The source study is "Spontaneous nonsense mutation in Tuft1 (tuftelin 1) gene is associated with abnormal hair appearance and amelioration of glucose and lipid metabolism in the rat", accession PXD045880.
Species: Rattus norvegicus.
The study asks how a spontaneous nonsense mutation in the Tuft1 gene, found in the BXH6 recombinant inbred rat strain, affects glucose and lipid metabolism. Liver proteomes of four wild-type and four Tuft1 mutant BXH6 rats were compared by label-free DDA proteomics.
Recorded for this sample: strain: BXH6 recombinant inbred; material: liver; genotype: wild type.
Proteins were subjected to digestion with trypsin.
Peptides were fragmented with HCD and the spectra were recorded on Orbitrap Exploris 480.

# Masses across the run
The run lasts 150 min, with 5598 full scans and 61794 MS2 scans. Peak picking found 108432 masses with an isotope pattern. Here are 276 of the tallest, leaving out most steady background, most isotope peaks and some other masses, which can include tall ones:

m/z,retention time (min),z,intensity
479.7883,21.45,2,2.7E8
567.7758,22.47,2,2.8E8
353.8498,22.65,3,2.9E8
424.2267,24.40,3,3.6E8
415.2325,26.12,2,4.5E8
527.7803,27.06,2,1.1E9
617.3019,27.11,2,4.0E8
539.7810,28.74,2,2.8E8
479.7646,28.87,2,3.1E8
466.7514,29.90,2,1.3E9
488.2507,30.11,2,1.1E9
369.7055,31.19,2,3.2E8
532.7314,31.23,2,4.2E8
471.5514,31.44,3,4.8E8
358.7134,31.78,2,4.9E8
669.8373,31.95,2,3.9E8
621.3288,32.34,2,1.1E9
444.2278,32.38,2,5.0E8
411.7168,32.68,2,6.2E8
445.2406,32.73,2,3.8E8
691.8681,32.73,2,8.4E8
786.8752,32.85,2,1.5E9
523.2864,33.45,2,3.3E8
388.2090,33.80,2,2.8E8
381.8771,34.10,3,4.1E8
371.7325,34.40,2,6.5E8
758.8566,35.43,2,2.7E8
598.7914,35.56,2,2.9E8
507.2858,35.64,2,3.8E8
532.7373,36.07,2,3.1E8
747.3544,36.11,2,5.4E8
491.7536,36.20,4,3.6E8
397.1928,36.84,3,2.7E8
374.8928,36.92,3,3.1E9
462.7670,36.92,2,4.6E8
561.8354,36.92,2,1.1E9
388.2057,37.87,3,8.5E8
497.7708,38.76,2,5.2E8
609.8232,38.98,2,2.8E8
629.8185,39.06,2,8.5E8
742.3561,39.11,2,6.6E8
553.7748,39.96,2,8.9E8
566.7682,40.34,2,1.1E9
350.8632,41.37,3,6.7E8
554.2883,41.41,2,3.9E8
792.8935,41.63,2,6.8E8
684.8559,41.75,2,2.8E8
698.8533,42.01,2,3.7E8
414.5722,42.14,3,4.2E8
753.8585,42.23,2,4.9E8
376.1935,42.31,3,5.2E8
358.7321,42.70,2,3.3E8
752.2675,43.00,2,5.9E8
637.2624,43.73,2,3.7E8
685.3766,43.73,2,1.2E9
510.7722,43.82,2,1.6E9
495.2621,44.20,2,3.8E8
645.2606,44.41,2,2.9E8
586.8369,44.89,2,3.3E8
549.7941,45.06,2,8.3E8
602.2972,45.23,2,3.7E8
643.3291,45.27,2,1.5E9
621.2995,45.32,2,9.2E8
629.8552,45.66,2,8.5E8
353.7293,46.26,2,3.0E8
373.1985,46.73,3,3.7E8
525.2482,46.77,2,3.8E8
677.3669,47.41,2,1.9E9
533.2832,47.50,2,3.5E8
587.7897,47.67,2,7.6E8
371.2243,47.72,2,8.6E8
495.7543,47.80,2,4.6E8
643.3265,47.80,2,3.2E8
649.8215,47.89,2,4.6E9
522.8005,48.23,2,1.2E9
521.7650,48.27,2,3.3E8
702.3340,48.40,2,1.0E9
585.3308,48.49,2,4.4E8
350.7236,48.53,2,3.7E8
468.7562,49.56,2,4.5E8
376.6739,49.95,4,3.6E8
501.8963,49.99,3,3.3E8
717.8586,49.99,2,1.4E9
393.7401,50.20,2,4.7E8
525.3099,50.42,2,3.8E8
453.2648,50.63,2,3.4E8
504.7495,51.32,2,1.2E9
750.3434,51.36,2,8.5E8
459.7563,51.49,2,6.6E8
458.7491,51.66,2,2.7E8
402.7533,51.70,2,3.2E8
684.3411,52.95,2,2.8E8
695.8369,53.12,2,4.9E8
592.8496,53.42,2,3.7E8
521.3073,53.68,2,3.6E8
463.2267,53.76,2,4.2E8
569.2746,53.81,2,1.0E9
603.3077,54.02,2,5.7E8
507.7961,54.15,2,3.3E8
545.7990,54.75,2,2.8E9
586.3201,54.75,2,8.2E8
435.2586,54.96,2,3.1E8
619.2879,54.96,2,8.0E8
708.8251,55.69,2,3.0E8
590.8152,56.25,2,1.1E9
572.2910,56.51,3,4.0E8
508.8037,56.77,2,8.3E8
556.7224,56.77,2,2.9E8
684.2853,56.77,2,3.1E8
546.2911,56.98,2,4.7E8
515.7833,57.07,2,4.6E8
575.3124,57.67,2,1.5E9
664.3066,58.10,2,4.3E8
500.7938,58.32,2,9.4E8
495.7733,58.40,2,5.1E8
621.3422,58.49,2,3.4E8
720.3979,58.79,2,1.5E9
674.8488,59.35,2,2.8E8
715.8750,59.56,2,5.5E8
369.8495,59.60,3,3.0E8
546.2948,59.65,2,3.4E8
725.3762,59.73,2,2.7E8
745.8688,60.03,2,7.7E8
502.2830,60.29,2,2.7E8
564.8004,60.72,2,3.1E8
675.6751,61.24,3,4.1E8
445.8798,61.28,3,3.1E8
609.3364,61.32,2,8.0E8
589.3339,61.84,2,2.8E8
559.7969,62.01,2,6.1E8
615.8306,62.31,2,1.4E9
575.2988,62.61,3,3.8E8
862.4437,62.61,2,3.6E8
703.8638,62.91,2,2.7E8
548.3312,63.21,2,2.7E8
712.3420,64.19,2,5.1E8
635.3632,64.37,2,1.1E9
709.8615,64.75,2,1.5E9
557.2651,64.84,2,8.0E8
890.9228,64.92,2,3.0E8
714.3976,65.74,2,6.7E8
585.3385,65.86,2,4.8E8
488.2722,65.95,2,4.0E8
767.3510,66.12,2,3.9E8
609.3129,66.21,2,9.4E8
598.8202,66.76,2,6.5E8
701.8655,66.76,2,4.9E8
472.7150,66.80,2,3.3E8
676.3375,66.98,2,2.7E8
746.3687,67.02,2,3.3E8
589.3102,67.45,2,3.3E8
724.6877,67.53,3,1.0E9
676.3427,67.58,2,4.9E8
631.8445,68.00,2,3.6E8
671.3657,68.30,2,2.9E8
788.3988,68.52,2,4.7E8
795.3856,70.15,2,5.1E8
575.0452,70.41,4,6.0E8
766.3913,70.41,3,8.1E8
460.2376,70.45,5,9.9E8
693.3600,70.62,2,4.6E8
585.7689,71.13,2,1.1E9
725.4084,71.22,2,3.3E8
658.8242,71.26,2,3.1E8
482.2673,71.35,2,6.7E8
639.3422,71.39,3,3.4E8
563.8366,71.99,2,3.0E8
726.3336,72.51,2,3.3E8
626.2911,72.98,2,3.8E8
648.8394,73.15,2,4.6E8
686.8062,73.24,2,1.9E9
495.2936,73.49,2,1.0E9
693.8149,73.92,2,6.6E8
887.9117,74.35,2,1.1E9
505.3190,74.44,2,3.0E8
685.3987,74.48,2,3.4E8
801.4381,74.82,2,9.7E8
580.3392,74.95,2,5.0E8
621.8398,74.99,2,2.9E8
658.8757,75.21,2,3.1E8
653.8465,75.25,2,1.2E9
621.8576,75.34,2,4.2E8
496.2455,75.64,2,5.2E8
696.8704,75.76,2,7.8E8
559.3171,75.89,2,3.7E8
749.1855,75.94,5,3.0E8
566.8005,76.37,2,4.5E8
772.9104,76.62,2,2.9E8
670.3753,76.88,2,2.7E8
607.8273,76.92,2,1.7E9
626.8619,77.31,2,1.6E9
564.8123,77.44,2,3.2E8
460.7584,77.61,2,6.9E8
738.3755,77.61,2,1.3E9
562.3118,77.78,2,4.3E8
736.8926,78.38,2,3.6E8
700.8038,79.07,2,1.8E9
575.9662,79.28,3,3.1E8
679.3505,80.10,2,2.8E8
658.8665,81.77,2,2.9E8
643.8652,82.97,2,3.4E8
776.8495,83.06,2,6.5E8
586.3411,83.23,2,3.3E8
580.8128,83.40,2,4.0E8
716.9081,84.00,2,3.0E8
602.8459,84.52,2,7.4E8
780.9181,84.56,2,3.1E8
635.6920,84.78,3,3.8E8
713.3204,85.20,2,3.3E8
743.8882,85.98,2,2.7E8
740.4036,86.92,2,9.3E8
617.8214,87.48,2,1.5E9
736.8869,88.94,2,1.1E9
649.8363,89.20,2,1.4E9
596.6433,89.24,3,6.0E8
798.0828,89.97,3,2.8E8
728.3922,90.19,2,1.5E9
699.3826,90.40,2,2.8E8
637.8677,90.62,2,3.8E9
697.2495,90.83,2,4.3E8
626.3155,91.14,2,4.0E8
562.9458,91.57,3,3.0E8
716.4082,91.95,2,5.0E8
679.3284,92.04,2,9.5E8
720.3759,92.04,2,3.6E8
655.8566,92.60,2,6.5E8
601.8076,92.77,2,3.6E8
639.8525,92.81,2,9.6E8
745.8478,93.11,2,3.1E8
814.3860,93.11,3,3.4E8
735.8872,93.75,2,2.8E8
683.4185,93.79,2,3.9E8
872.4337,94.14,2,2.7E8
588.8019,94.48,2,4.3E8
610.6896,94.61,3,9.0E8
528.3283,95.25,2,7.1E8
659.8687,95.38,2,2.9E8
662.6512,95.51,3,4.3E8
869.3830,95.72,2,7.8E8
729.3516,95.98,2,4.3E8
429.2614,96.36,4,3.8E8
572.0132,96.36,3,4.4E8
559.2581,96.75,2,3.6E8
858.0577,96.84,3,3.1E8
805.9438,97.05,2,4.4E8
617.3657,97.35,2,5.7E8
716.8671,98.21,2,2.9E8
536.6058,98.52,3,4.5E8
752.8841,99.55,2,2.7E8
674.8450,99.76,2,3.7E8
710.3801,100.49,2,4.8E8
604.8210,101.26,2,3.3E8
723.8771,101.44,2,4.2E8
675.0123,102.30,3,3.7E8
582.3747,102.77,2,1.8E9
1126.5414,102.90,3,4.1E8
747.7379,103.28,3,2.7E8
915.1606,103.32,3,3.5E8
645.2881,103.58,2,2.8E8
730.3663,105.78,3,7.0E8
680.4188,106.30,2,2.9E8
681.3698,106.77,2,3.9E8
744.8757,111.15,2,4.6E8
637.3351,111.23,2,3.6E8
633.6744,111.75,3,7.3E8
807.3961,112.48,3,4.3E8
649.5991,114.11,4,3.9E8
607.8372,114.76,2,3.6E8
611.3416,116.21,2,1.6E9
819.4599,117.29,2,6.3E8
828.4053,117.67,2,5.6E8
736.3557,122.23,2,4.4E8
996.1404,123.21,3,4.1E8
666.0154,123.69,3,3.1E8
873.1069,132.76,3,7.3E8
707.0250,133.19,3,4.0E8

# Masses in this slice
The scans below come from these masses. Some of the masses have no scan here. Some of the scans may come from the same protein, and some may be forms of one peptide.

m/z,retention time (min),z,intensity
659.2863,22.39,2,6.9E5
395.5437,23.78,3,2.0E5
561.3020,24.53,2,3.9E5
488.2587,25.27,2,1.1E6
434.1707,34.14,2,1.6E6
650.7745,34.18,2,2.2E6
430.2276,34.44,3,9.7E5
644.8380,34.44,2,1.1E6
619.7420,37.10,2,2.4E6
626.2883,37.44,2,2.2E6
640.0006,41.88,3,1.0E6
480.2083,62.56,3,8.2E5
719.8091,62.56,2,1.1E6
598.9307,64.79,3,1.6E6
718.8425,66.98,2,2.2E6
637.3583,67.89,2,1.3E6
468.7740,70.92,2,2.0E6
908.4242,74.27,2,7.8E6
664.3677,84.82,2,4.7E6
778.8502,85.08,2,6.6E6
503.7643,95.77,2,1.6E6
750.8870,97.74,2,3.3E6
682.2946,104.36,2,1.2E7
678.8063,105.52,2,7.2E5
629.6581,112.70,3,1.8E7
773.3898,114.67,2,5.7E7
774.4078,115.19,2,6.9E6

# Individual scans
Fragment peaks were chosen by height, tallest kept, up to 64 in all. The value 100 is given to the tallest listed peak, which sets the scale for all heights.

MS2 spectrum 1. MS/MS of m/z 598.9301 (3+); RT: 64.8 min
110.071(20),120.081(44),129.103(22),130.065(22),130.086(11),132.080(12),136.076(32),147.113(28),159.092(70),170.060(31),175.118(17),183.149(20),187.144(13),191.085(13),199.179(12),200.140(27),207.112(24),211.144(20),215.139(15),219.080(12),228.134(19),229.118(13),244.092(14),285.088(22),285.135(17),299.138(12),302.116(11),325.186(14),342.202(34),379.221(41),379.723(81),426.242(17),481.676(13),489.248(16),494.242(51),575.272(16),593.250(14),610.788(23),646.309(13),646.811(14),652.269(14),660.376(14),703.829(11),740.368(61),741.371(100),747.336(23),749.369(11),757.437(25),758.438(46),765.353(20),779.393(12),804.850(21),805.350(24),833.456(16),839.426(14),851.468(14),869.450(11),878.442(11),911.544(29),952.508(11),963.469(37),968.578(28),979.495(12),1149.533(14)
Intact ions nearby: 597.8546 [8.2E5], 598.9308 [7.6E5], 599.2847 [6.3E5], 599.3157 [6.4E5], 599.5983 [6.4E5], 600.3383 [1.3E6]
Sequence: WDSDAAWGMDRVEEK
ID confidence: 99%
What each peak is: 147.113: y(1), 660.376: y(5), 963.469: y(8), 1149.533: y(9), 575.272: y(9)++, 610.788: y(10)++, 646.309: y(11)++, 703.829: y(12)++, 747.336: y(13)++, 804.850: y(14)++, 302.116: b(2), 129.103: y(1)-H2O, 130.086: y(1)-NH3, 593.250: p-NH3+++, 159.092: imm W, 646.811: y(11)++ isotope, 805.350: y(14)++ isotope

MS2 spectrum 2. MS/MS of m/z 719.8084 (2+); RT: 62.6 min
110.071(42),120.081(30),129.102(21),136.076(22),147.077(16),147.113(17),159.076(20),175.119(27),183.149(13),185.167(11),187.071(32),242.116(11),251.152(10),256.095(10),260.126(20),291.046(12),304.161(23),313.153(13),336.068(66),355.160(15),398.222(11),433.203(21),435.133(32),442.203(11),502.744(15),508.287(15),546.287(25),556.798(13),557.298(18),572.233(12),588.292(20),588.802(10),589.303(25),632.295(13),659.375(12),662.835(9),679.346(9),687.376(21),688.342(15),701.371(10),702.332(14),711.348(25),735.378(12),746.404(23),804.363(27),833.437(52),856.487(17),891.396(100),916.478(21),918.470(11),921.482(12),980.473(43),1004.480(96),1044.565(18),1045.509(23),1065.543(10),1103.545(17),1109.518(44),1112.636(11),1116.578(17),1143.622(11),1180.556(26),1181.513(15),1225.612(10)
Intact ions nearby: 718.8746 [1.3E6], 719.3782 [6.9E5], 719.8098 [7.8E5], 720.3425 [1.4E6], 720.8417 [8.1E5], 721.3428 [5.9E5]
Sequence: DAC[+45.9877]VISSEFHER
ID confidence: 99%
What each peak is: 175.119: y(1), 304.161: y(2), 588.292: y(4), 804.363: y(6), 891.396: y(7), 1004.480: y(8), 502.744: y(8)++, 1103.545: y(9), 187.071: b(2), 336.068: b(3), 435.133: b(4), 159.076: a(2), 110.071: imm H, 120.081: imm F
Looks chimeric with: TGTAEM[+15.9949]SSILEER (2+), giving 260.126: b(3), 433.203: y(3), 546.287: y(4), 659.375: y(5), 746.404: y(6), 833.437: y(7), 980.473: y(8), 1109.518: y(9), 1180.556: y(10)

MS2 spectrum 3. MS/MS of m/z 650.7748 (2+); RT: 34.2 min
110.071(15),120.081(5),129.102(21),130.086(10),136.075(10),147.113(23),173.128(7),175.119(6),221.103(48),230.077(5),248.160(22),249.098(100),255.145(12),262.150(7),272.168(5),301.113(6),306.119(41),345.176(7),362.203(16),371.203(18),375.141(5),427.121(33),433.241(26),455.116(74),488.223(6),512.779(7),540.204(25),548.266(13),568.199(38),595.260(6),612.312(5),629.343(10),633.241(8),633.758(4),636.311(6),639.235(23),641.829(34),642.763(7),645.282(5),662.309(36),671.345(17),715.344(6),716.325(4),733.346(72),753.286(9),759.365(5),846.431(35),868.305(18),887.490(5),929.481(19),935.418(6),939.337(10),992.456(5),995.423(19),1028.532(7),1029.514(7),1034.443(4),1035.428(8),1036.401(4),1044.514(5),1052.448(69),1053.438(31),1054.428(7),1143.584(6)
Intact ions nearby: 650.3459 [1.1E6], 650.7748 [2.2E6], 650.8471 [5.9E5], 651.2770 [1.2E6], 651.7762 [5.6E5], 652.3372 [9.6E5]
Sequence: [-17.0265]-QHGC[+45.9877]LANDANTK
ID confidence: 99%
What each peak is: 147.113: y(1), 248.160: y(2), 362.203: y(3), 433.241: y(4), 548.266: y(5), 662.309: y(6), 733.346: y(7), 846.431: y(8), 995.423: y(9), 1052.448: y(10), 595.260: y(11)++, 249.098: b(2), 306.119: b(3), 455.116: b(4), 568.199: b(5), 639.235: b(6), 753.286: b(7), 868.305: b(8), 939.337: b(9), 129.102: y(1)-H2O, 130.086: y(1)-NH3, 345.176: y(3)-NH3, 645.282: y(6)-NH3, 716.325: y(7)-NH3, 1034.443: y(10)-H2O, 1035.428: y(10)-NH3, 221.103: a(2), 427.121: a(4), 540.204: a(5), 230.077: internal ND, 301.113: internal AND, 110.071: imm H

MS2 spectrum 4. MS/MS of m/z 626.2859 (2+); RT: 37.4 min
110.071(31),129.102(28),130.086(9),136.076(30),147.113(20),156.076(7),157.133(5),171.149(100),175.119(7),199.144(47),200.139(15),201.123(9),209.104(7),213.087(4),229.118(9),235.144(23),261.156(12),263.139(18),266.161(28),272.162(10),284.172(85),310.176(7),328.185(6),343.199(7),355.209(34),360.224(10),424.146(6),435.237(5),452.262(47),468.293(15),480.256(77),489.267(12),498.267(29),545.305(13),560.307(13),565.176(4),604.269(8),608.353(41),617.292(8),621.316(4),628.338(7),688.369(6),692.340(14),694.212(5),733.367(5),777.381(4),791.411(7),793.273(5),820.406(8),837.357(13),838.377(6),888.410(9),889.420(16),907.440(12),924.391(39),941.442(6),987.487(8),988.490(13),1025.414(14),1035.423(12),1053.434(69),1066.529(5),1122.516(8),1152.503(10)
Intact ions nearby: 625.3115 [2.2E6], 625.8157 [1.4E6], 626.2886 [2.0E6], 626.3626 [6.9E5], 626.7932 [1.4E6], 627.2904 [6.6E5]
Sequence: VVESC[+45.9877]QAEVNK
ID confidence: 90%
What each peak is: 147.113: y(1), 261.156: y(2), 360.224: y(3), 489.267: y(4), 560.307: y(5), 688.369: y(6), 837.357: y(7), 924.391: y(8), 1053.434: y(9), 1152.503: y(10), 199.144: b(2), 328.185: b(3), 129.102: y(1)-H2O, 130.086: y(1)-NH3, 343.199: y(3)-NH3, 1035.423: y(9)-H2O, 310.176: b(3)-H2O, 171.149: a(2)

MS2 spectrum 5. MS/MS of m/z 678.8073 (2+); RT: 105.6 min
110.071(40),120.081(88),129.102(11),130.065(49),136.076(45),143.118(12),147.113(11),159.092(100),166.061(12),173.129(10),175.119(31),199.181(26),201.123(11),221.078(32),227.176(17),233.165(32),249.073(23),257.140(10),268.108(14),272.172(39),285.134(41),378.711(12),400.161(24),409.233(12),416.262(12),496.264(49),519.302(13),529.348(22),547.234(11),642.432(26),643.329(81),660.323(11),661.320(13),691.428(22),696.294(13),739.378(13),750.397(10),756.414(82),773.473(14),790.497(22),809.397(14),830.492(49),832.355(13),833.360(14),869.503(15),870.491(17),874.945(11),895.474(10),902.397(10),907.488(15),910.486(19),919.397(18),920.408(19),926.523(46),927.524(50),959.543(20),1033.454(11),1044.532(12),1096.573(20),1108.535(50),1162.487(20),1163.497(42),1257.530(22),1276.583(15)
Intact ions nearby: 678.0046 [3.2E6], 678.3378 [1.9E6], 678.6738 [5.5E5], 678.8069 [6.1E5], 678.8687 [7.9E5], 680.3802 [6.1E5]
Sequence: VC[+45.9877]C[+45.9877]EGMLIQLR
ID confidence: 99%
What each peak is: 175.119: y(1), 416.262: y(3), 529.348: y(4), 642.432: y(5), 773.473: y(6), 830.492: y(7), 959.543: y(8), 1108.535: y(9), 1257.530: y(10), 249.073: b(2), 221.078: a(2)

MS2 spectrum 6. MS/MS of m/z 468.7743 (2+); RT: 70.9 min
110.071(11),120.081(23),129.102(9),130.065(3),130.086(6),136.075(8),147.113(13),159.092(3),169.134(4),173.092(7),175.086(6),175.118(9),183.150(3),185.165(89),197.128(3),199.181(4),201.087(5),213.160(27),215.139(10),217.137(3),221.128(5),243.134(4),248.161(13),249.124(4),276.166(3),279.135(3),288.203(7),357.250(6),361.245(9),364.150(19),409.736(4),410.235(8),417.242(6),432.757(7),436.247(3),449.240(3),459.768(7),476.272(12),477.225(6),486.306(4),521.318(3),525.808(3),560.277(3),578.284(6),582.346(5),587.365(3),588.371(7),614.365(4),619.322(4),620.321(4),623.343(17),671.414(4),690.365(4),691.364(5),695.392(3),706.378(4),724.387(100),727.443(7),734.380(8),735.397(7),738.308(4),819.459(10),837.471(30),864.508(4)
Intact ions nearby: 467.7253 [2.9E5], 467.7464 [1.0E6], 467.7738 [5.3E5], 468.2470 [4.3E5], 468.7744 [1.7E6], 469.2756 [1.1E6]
Sequence: VLTFDLTK
ID confidence: 99%
What each peak is: 147.113: y(1), 248.161: y(2), 361.245: y(3), 476.272: y(4), 623.343: y(5), 724.387: y(6), 837.471: y(7), 213.160: b(2), 129.102: y(1)-H2O, 130.086: y(1)-NH3, 706.378: y(6)-H2O, 819.459: y(7)-H2O, 410.235: y(7)-H2O++, 185.165: a(2), 459.768: p-H2O++, 197.128: internal LT-H2O, 215.139: internal LT, 221.128: internal TF-CO, 249.124: internal TF, 364.150: internal TFD, 120.081: imm F

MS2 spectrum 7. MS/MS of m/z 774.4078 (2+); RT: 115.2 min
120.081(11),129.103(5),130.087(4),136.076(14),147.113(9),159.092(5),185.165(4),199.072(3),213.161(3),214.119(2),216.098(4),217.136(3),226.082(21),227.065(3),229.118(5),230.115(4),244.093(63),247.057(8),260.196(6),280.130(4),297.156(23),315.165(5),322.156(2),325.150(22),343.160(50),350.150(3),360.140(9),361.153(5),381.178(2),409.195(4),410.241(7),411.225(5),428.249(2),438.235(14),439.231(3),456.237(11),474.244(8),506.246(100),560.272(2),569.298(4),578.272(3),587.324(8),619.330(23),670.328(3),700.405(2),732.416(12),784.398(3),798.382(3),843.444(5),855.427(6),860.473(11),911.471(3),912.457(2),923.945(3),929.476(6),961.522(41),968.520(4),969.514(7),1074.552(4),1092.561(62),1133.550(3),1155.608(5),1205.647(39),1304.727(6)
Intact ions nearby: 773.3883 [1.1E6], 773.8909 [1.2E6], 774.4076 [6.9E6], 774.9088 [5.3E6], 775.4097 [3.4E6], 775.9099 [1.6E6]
Sequence: ENVIMTQILPC[+45.9877]IK
ID confidence: 99%
What each peak is: 147.113: y(1), 260.196: y(2), 409.195: y(3), 506.246: y(4), 619.330: y(5), 732.416: y(6), 860.473: y(7), 961.522: y(8), 1092.561: y(9), 1205.647: y(10), 244.093: b(2), 343.160: b(3), 929.476: b(8), 129.103: y(1)-H2O, 130.087: y(1)-NH3, 843.444: y(7)-NH3, 1074.552: y(9)-H2O, 226.082: b(2)-H2O, 227.065: b(2)-NH3, 325.150: b(3)-H2O, 438.235: b(4)-H2O, 670.328: b(6)-H2O, 798.382: b(7)-H2O, 911.471: b(8)-H2O, 912.457: b(8)-NH3, 216.098: a(2), 315.165: a(3), 185.165: internal VI-CO, 213.161: internal VI, 214.119: internal NV, 230.115: internal TQ, 247.057: internal PC[+45.9877], 360.140: internal LPC[+45.9877], 361.153: internal MTQ

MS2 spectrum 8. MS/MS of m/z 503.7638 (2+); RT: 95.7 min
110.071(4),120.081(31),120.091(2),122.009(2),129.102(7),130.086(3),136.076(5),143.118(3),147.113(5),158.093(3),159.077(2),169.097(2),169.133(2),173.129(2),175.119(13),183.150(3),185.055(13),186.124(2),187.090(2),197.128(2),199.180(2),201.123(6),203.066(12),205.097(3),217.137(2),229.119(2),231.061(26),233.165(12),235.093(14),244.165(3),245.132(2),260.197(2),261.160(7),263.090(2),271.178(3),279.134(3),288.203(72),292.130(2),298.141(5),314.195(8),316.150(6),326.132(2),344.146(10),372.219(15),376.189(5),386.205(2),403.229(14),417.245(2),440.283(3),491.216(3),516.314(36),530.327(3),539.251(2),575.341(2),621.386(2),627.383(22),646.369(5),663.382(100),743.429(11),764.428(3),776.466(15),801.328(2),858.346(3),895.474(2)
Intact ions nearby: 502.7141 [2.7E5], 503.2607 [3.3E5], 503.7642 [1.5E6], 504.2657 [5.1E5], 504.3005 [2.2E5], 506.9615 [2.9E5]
Sequence: DDIFLDLR
ID confidence: 99%
What each peak is: 175.119: y(1), 288.203: y(2), 403.229: y(3), 516.314: y(4), 663.382: y(5), 776.466: y(6), 231.061: b(2), 344.146: b(3), 491.216: b(4), 158.093: y(1)-NH3, 271.178: y(2)-NH3, 386.205: y(3)-NH3, 326.132: b(3)-H2O, 203.066: a(2), 316.150: a(3), 201.123: internal DI-CO, 229.119: internal DI, 233.165: internal IF-CO, 261.160: internal IF, 376.189: internal DIF, 120.081: imm F

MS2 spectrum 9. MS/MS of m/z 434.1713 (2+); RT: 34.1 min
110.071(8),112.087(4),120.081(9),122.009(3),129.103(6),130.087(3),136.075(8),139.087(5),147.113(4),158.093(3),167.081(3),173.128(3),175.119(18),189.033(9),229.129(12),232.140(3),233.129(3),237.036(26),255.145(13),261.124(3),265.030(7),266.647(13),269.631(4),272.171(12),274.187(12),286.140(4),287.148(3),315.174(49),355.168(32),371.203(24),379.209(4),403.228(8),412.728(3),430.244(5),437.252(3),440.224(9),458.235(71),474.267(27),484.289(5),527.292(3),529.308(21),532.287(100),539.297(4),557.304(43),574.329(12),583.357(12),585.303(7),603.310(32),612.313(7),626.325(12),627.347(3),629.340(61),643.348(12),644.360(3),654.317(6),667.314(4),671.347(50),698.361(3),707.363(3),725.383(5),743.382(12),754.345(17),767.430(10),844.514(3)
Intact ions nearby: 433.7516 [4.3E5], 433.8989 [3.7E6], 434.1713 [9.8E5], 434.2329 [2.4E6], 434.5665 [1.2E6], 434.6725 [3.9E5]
Sequence: DC[+45.9877]EAEVR
ID confidence: 99%
What each peak is: 175.119: y(1), 274.187: y(2), 403.228: y(3), 474.267: y(4), 603.310: y(5), 265.030: b(2), 158.093: y(1)-NH3, 585.303: y(5)-H2O, 237.036: a(2), 112.087: imm R-NH3

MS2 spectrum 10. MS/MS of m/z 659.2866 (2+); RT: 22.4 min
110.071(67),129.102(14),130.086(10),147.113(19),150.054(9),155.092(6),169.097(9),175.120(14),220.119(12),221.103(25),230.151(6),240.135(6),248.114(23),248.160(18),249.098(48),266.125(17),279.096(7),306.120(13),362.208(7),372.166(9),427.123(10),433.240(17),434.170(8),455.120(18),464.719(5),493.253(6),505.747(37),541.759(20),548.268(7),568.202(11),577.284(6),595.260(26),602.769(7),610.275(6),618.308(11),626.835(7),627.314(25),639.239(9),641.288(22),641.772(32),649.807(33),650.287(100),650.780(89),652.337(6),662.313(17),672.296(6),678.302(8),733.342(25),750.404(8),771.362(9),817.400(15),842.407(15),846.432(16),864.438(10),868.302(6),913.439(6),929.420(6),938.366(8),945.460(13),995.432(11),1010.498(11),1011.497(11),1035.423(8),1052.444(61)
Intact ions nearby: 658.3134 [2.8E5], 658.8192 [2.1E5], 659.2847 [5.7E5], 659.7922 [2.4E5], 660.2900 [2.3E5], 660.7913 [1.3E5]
Against scan 3, this peptide measures about 17.02 Da heavier. Recurring here: scan 3's y(4), y(5), y(6), y(7), y(8), y(9), y(10) and y(11)++. Shifted by that mass: scan 3's b(2) to 266.125.
Sequence: QHGC[+45.9877]LANDANTK
ID confidence: 99%
What each peak is: 147.113: y(1), 248.160: y(2), 362.208: y(3), 433.240: y(4), 548.268: y(5), 662.313: y(6), 733.342: y(7), 846.432: y(8), 995.432: y(9), 1052.444: y(10), 595.260: y(11)++, 266.125: b(2), 129.102: y(1)-H2O, 130.086: y(1)-NH3, 230.151: y(2)-H2O, 1035.423: y(10)-NH3, 248.114: b(2)-H2O, 249.098: b(2)-NH3, 306.120: b(3)-NH3, 455.120: b(4)-NH3, 568.202: b(5)-NH3, 639.239: b(6)-NH3, 868.302: b(8)-NH3, 434.170: b(8)-H2O++, 938.366: b(9)-H2O, 650.287: p-H2O++, 650.780: p-NH3++, 110.071: imm H

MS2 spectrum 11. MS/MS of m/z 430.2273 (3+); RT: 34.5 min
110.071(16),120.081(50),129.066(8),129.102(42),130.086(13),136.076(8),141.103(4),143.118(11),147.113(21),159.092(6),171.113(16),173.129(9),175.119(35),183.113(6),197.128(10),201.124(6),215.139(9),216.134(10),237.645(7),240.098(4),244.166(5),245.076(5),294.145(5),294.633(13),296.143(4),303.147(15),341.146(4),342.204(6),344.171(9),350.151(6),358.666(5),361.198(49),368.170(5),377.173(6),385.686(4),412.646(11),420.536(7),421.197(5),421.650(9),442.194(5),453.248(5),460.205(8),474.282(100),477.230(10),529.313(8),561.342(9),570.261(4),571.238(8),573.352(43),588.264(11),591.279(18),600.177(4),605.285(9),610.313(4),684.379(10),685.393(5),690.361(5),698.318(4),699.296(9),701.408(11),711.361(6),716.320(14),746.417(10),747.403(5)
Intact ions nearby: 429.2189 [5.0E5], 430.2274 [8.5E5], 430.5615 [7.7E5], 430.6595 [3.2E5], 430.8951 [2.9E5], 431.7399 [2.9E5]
Sequence: SKDEQQVIWR
ID confidence: 98%
What each peak is: 175.119: y(1), 361.198: y(2), 474.282: y(3), 237.645: y(3)++, 573.352: y(4), 701.408: y(5), 216.134: b(2), 460.205: b(4), 588.264: b(5), 294.633: b(5)++, 716.320: b(6), 358.666: b(6)++, 344.171: y(2)-NH3, 684.379: y(5)-NH3, 442.194: b(4)-H2O, 571.238: b(5)-NH3, 698.318: b(6)-H2O, 699.296: b(6)-NH3, 350.151: b(6)-NH3++, 245.076: internal DE, 159.092: imm W

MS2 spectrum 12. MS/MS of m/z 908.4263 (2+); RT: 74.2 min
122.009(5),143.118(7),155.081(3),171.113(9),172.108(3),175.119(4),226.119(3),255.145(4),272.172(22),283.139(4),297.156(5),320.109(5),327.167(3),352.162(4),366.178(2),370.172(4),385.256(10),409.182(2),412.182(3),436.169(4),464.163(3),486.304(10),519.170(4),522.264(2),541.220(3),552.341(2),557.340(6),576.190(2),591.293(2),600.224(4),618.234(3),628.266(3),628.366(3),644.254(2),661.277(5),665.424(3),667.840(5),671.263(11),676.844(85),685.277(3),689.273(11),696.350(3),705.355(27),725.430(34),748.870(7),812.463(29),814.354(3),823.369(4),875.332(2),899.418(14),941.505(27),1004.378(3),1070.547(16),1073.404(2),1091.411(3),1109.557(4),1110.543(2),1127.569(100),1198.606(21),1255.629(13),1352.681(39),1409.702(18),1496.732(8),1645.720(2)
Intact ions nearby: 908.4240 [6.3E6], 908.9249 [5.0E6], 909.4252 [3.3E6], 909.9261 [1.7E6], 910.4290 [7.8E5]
Sequence: GLC[+45.9877]SGPGAGEESPAATLPR
ID confidence: 99%
What each peak is: 175.119: y(1), 272.172: y(2), 385.256: y(3), 486.304: y(4), 557.340: y(5), 725.430: y(7), 812.463: y(8), 941.505: y(9), 1070.547: y(10), 1127.569: y(11), 1198.606: y(12), 1255.629: y(13), 1352.681: y(14), 676.844: y(14)++, 1409.702: y(15), 705.355: y(15)++, 1496.732: y(16), 748.870: y(16)++, 1645.720: y(17), 823.369: y(17)++, 171.113: b(2), 320.109: b(3), 464.163: b(5), 618.234: b(7), 689.273: b(8), 875.332: b(10), 1004.378: b(11), 1091.411: b(12), 255.145: y(2)-NH3, 1109.557: y(11)-H2O, 1110.543: y(11)-NH3, 591.293: y(12)-NH3++, 667.840: y(14)-H2O++, 696.350: y(15)-H2O++, 600.224: b(7)-H2O, 671.263: b(8)-H2O, 1073.404: b(12)-H2O, 143.118: a(2), 436.169: a(5), 661.277: a(8), 899.418: p-H2O++, 155.081: internal GP, 226.119: internal PGA, 283.139: internal GPGA, 327.167: internal SPAA, 412.182: internal PGAGE

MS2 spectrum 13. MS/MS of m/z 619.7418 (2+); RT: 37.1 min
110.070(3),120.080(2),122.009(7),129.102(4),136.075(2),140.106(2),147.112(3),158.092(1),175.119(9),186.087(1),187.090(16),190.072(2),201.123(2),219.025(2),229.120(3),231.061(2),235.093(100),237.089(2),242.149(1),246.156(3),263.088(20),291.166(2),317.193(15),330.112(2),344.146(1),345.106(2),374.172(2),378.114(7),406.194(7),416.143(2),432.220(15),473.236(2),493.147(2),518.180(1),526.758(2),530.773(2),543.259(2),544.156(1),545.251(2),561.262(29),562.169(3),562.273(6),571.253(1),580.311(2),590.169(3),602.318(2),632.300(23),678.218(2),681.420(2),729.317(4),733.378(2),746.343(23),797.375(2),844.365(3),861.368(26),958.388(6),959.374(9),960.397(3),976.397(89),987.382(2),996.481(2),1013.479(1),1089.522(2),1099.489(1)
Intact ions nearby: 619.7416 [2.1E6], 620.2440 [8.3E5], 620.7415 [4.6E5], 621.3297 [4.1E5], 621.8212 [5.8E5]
Sequence: C[+45.9877]LDDNAEDAAR
ID confidence: 99%
What each peak is: 175.119: y(1), 246.156: y(2), 317.193: y(3), 432.220: y(4), 561.262: y(5), 632.300: y(6), 746.343: y(7), 861.368: y(8), 976.397: y(9), 263.088: b(2), 378.114: b(3), 493.147: b(4), 678.218: b(6), 158.092: y(1)-NH3, 729.317: y(7)-NH3, 958.388: y(9)-H2O, 959.374: y(9)-NH3, 122.009: a(1), 235.093: a(2), 186.087: internal NA, 201.123: internal LD-CO, 229.120: internal LD, 231.061: internal DD, 344.146: internal LDD, 345.106: internal DDN, 416.143: internal DDNA

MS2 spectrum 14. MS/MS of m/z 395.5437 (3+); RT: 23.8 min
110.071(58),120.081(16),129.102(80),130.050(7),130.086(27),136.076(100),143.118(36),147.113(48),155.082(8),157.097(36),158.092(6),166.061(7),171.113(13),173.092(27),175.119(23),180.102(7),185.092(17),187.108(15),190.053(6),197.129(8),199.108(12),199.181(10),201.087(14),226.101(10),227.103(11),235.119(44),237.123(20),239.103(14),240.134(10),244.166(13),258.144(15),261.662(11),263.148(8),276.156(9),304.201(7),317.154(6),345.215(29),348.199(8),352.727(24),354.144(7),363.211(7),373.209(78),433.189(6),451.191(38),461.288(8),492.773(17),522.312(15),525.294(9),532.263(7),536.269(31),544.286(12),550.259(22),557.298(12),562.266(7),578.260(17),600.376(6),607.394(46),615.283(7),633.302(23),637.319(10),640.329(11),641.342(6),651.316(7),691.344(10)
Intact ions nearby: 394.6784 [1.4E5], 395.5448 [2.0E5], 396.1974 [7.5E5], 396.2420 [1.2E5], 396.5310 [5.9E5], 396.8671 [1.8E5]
Sequence: AEGLEKPDPTK
ID confidence: 90%
What each peak is: 147.113: y(1), 345.215: y(3), 557.298: y(5), 492.773: y(9)++, 201.087: b(2), 129.102: y(1)-H2O, 130.086: y(1)-NH3, 173.092: a(2)

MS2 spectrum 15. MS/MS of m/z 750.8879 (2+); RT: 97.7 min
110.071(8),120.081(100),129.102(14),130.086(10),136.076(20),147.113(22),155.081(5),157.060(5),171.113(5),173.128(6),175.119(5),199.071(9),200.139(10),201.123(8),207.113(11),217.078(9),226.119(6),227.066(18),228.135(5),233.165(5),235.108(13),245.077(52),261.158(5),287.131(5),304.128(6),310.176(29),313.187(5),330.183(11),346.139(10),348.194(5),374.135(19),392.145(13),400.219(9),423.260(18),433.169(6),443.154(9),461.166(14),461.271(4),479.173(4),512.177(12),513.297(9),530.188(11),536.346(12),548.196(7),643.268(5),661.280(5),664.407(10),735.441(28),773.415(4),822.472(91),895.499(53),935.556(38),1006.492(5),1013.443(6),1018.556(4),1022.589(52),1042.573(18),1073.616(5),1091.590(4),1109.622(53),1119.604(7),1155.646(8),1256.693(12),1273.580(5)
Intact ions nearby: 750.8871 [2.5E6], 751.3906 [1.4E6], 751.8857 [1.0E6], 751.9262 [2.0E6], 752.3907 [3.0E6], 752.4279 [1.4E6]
Sequence: EDFSSLSAQLLYK
ID confidence: 99%
What each peak is: 147.113: y(1), 310.176: y(2), 423.260: y(3), 536.346: y(4), 664.407: y(5), 735.441: y(6), 822.472: y(7), 935.556: y(8), 1022.589: y(9), 1109.622: y(10), 1256.693: y(11), 245.077: b(2), 392.145: b(3), 479.173: b(4), 129.102: y(1)-H2O, 130.086: y(1)-NH3, 227.066: b(2)-H2O, 374.135: b(3)-H2O, 461.166: b(4)-H2O, 548.196: b(5)-H2O, 661.280: b(6)-H2O, 173.128: internal SL-CO, 201.123: internal SL, 207.113: internal FS-CO, 235.108: internal FS, 313.187: internal AQL, 400.219: internal LSAQ, 120.081: imm F, 136.076: imm Y

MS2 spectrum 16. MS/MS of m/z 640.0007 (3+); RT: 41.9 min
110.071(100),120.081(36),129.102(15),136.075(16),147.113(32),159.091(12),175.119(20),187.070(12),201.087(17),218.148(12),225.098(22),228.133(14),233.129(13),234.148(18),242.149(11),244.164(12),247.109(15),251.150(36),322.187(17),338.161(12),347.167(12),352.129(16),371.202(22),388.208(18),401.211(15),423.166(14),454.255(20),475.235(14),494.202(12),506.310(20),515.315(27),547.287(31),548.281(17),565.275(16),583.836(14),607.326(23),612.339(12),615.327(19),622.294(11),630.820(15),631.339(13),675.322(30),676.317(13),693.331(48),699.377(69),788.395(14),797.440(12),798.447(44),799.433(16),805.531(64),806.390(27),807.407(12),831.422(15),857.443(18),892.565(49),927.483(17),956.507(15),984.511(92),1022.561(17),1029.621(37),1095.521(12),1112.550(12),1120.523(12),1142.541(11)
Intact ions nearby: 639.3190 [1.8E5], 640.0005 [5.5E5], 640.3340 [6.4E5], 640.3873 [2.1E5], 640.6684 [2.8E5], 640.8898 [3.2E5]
Sequence: EQHGLQLQGEVSQLHSK
ID confidence: 99%
What each peak is: 147.113: y(1), 234.148: y(2), 371.202: y(3), 612.339: y(5), 699.377: y(6), 798.447: y(7), 927.483: y(8), 984.511: y(9), 1112.550: y(10), 565.275: b(5), 693.331: b(6), 347.167: b(6)++, 1120.523: b(10), 129.102: y(1)-H2O, 548.281: y(10)-NH3++, 675.322: b(6)-H2O, 676.317: b(6)-NH3, 338.161: b(6)-H2O++, 788.395: b(7)-H2O, 187.070: internal GE, 225.098: internal HS, 242.149: internal LQ, 251.150: internal LH, 110.071: imm H

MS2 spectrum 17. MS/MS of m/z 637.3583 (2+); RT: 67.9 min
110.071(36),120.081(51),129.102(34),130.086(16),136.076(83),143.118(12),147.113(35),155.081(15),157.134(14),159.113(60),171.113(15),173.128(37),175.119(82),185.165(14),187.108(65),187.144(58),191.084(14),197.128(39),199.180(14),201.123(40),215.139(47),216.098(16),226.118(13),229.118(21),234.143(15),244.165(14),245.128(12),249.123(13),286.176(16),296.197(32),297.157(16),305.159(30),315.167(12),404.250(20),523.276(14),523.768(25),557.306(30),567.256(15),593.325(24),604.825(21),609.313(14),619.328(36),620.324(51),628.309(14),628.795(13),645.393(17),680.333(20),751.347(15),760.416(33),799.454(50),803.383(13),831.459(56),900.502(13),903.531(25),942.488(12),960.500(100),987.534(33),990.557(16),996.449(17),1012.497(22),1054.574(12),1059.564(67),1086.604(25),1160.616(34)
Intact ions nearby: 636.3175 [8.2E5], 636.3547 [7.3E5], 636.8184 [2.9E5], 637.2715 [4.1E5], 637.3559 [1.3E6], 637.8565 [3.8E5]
Sequence: ITVEADLQGLSK
ID confidence: 99%
What each peak is: 147.113: y(1), 234.143: y(2), 404.250: y(4), 645.393: y(6), 760.416: y(7), 831.459: y(8), 960.500: y(9), 1059.564: y(10), 1160.616: y(11), 215.139: b(2), 129.102: y(1)-H2O, 130.086: y(1)-NH3, 942.488: y(9)-H2O, 197.128: b(2)-H2O, 296.197: b(3)-H2O, 187.144: a(2)

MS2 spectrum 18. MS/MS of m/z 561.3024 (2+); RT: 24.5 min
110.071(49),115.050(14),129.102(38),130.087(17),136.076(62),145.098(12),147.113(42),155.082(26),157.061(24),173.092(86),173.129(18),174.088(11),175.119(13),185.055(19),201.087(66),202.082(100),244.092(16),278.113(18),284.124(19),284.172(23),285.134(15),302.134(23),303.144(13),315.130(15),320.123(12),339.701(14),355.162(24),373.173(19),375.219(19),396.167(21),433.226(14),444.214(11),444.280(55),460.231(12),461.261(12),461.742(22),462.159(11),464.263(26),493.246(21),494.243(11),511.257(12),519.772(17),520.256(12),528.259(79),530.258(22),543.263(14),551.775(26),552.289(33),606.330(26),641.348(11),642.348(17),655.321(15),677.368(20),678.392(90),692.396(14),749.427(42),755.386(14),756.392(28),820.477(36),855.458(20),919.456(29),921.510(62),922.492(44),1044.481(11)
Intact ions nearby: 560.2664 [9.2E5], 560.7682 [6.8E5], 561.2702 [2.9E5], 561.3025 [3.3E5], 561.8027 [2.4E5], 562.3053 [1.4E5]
Sequence: AETAAPHPSLK
ID confidence: 99%
What each peak is: 147.113: y(1), 444.280: y(4), 678.392: y(6), 339.701: y(6)++, 749.427: y(7), 375.219: y(7)++, 820.477: y(8), 921.510: y(9), 461.261: y(9)++, 201.087: b(2), 302.134: b(3), 373.173: b(4), 444.214: b(5), 129.102: y(1)-H2O, 130.087: y(1)-NH3, 284.124: b(3)-H2O, 355.162: b(4)-H2O, 173.092: a(2), 552.289: p-H2O++, 110.071: imm H

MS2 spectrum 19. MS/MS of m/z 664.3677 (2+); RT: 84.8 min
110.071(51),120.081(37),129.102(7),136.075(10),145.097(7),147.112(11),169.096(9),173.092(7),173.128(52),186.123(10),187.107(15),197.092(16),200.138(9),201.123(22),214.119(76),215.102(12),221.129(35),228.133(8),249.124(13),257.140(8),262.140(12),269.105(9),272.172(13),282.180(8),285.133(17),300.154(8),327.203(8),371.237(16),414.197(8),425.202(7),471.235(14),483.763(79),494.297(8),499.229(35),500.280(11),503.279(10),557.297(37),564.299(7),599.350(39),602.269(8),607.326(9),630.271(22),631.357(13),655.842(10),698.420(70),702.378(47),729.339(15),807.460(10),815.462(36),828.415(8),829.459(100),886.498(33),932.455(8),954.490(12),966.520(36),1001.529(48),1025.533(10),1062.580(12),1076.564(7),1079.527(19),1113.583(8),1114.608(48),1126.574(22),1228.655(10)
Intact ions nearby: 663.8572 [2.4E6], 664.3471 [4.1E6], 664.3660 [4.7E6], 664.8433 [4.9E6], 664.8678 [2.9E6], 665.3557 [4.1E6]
Sequence: VNLDALAQQLDK
ID confidence: 99%
What each peak is: 147.112: y(1), 262.140: y(2), 503.279: y(4), 702.378: y(6), 815.462: y(7), 886.498: y(8), 1001.529: y(9), 1114.608: y(10), 1228.655: y(11), 214.119: b(2), 327.203: b(3), 129.102: y(1)-H2O, 197.092: b(2)-NH3, 425.202: b(4)-NH3, 186.123: a(2), 300.154: internal LDA, 414.197: internal NLDA

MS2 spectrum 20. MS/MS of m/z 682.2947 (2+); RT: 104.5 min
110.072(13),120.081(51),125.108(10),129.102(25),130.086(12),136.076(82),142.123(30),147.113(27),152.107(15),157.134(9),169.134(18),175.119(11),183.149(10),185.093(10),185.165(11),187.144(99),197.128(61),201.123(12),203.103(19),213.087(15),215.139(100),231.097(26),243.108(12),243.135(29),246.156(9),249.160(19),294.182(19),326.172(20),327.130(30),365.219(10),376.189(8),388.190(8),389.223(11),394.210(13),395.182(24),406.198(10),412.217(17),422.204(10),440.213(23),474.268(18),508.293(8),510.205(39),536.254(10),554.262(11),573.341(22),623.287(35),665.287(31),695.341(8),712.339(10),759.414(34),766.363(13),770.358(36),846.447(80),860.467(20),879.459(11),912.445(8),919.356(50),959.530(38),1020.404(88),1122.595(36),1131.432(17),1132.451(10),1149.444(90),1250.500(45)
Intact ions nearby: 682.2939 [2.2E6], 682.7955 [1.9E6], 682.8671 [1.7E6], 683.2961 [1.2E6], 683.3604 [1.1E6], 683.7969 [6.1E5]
Sequence: LTETC[+45.9877]FLDC[+45.9877]VK
ID confidence: 99%
What each peak is: 147.113: y(1), 395.182: y(3), 510.205: y(4), 623.287: y(5), 770.358: y(6), 919.356: y(7), 1020.404: y(8), 1149.444: y(9), 1250.500: y(10), 215.139: b(2), 129.102: y(1)-H2O, 130.086: y(1)-NH3, 1131.432: y(9)-H2O, 197.128: b(2)-H2O, 326.172: b(3)-H2O, 187.144: a(2), 203.103: internal TE-CO, 213.087: internal TE-H2O, 231.097: internal TE, 376.189: internal FLD, 120.081: imm F
Looks chimeric with: ELYLSWVVEAR (2+), giving 175.119: y(1), 243.135: b(2), 246.156: y(2), 406.198: b(3), 474.268: y(4), 759.414: y(6), 846.447: y(7), 959.530: y(8), 1122.595: y(9)

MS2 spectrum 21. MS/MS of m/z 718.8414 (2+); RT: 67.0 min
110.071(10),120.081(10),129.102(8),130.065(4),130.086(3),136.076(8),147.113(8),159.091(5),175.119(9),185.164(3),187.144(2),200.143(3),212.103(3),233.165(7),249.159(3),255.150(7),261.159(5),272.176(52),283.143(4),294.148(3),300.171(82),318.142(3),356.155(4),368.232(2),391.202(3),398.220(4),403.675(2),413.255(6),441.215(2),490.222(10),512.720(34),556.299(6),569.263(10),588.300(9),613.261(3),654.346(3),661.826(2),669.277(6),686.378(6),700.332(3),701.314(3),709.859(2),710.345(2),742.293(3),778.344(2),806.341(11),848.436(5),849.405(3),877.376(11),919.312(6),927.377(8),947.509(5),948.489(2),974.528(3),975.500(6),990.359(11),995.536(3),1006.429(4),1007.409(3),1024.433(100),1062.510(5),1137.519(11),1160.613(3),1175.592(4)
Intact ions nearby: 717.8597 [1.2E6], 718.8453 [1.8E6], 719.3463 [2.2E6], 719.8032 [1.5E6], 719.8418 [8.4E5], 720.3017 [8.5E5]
Sequence: WLIPGQEQEHAE
ID confidence: 99%
What each peak is: 356.155: y(3), 613.261: y(5), 742.293: y(6), 927.377: y(8), 1024.433: y(9), 512.720: y(9)++, 1137.519: y(10), 569.263: y(10)++, 300.171: b(2), 413.255: b(3), 1006.429: y(9)-H2O, 1007.409: y(9)-NH3, 272.176: a(2), 283.143: internal PGQ, 110.071: imm H, 159.091: imm W

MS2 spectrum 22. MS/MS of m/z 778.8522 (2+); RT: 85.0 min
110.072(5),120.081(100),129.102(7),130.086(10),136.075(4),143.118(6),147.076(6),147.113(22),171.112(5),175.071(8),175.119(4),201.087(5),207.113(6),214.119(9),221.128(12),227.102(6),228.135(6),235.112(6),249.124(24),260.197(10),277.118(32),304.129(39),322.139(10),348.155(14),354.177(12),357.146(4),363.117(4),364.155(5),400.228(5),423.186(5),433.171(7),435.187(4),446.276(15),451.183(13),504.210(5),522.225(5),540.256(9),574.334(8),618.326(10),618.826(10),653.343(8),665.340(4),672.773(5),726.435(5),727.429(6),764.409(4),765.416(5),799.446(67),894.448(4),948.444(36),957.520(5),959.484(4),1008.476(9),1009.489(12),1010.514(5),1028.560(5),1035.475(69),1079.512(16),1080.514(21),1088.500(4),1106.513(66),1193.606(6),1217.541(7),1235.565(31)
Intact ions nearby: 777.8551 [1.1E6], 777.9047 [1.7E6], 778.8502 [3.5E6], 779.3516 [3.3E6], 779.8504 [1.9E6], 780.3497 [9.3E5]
Sequence: SSFEASC[+45.9877]PQQWIK
ID confidence: 99%
What each peak is: 147.113: y(1), 260.197: y(2), 446.276: y(3), 574.334: y(4), 799.446: y(6), 400.228: y(6)++, 948.444: y(7), 1035.475: y(8), 1106.513: y(9), 1235.565: y(10), 175.071: b(2), 322.139: b(3), 451.183: b(4), 522.225: b(5), 129.102: y(1)-H2O, 130.086: y(1)-NH3, 1088.500: y(9)-H2O, 1217.541: y(10)-H2O, 304.129: b(3)-H2O, 433.171: b(4)-H2O, 504.210: b(5)-H2O, 147.076: a(2), 423.186: a(4), 201.087: internal EA, 249.124: internal FE-CO, 277.118: internal FE, 348.155: internal FEA, 354.177: internal PQQ, 435.187: internal SFEA, 540.256: internal PQQW, 653.343: internal PQQWI, 120.081: imm F

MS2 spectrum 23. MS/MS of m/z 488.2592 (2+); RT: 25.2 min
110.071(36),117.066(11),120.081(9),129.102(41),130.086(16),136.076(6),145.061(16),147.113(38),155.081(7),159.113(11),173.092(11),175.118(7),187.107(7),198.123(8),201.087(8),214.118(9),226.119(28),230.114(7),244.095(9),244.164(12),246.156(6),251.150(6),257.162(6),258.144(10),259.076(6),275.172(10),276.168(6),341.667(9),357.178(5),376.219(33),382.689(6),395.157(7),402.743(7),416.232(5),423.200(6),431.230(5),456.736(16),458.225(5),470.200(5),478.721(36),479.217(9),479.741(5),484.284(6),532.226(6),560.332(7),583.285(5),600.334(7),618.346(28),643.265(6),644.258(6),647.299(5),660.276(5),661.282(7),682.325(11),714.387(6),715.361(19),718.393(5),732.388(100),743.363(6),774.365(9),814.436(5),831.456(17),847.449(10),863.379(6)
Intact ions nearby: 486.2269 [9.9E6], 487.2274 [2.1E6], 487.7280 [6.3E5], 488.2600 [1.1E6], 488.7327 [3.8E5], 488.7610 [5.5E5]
Sequence: GSVNELTQK
ID confidence: 99%
What each peak is: 147.113: y(1), 275.172: y(2), 376.219: y(3), 618.346: y(5), 732.388: y(6), 831.456: y(7), 416.232: y(7)++, 145.061: b(2), 129.102: y(1)-H2O, 130.086: y(1)-NH3, 257.162: y(2)-H2O, 258.144: y(2)-NH3, 600.334: y(5)-H2O, 715.361: y(6)-NH3, 814.436: y(7)-NH3, 226.119: b(3)-H2O, 117.066: a(2), 479.741: p-NH3++, 159.113: internal SV-CO, 187.107: internal SV, 214.118: internal VN, 230.114: internal TQ, 244.095: internal NE, 357.178: internal NEL, 458.225: internal NELT

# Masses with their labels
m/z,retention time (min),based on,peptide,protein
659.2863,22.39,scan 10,QHGC[+45.9877]LANDANTK,Arfgap2
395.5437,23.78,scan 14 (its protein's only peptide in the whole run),AEGLEKPDPTK,Zcchc17 (rests on one peptide)
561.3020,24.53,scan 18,AETAAPHPSLK,Gatad2a
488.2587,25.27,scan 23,GSVNELTQK,Eea1
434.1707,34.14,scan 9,DC[+45.9877]EAEVR,Ppp2r1a
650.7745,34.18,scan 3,[-17.0265]-QHGC[+45.9877]LANDANTK,Arfgap2
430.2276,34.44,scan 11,SKDEQQVIWR,Mrc1
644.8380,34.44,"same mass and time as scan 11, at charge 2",SKDEQQVIWR,Mrc1
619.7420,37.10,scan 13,C[+45.9877]LDDNAEDAAR,Coa6
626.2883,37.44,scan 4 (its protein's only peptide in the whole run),VVESC[+45.9877]QAEVNK,Abraxas2 (rests on one peptide)
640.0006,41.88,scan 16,EQHGLQLQGEVSQLHSK,Eea1
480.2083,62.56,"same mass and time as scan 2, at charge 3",DAC[+45.9877]VISSEFHER,Tm9sf2
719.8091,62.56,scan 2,DAC[+45.9877]VISSEFHER,Tm9sf2
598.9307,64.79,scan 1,WDSDAAWGMDRVEEK,Arfgap2
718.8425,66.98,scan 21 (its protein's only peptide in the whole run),WLIPGQEQEHAE,Txndc15 (rests on one peptide)
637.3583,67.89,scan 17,ITVEADLQGLSK,Krt20 (or a close relative)
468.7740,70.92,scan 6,VLTFDLTK,Smc1a
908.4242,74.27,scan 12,GLC[+45.9877]SGPGAGEESPAATLPR,Pgrmc2
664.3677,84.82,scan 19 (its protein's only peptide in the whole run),VNLDALAQQLDK,Abhd11 (rests on one peptide)
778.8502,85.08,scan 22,SSFEASC[+45.9877]PQQWIK,Coa6
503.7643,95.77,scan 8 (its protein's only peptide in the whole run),DDIFLDLR,Mpv17l (rests on one peptide)
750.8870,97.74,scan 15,EDFSSLSAQLLYK,Ankfy1
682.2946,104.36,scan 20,LTETC[+45.9877]FLDC[+45.9877]VK,Timm9
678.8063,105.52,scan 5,VC[+45.9877]C[+45.9877]EGMLIQLR,Ccdc47
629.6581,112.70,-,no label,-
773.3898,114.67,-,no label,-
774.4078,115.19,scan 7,ENVIMTQILPC[+45.9877]IK,Ppp2r1a

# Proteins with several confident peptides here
- Scans 1, 3 and 10: 2 peptides of ADP-ribosylation factor GTPase-activating protein 2 (Arfgap2, Q3MID3). These scans cover residues 94-105 and 372-386 of its 520 residues.
- Scans 7 and 9: 2 peptides of Protein phosphatase 2 scaffold subunit A alpha (Ppp2r1a, A0ABK0LN53). These scans cover residues 297-303 and 323-335 of its 593 residues.
- Scans 13 and 22: 2 peptides of Cytochrome c oxidase assembly factor 6 (Coa6, A0ABK0LE58). These scans cover residues 185-195 and 201-213 of its 242 residues.
- Scans 16 and 23: 2 peptides of Early endosome antigen 1 (Eea1, A0A8I6AIN6). These scans cover residues 442-450 and 553-569 of its 1558 residues.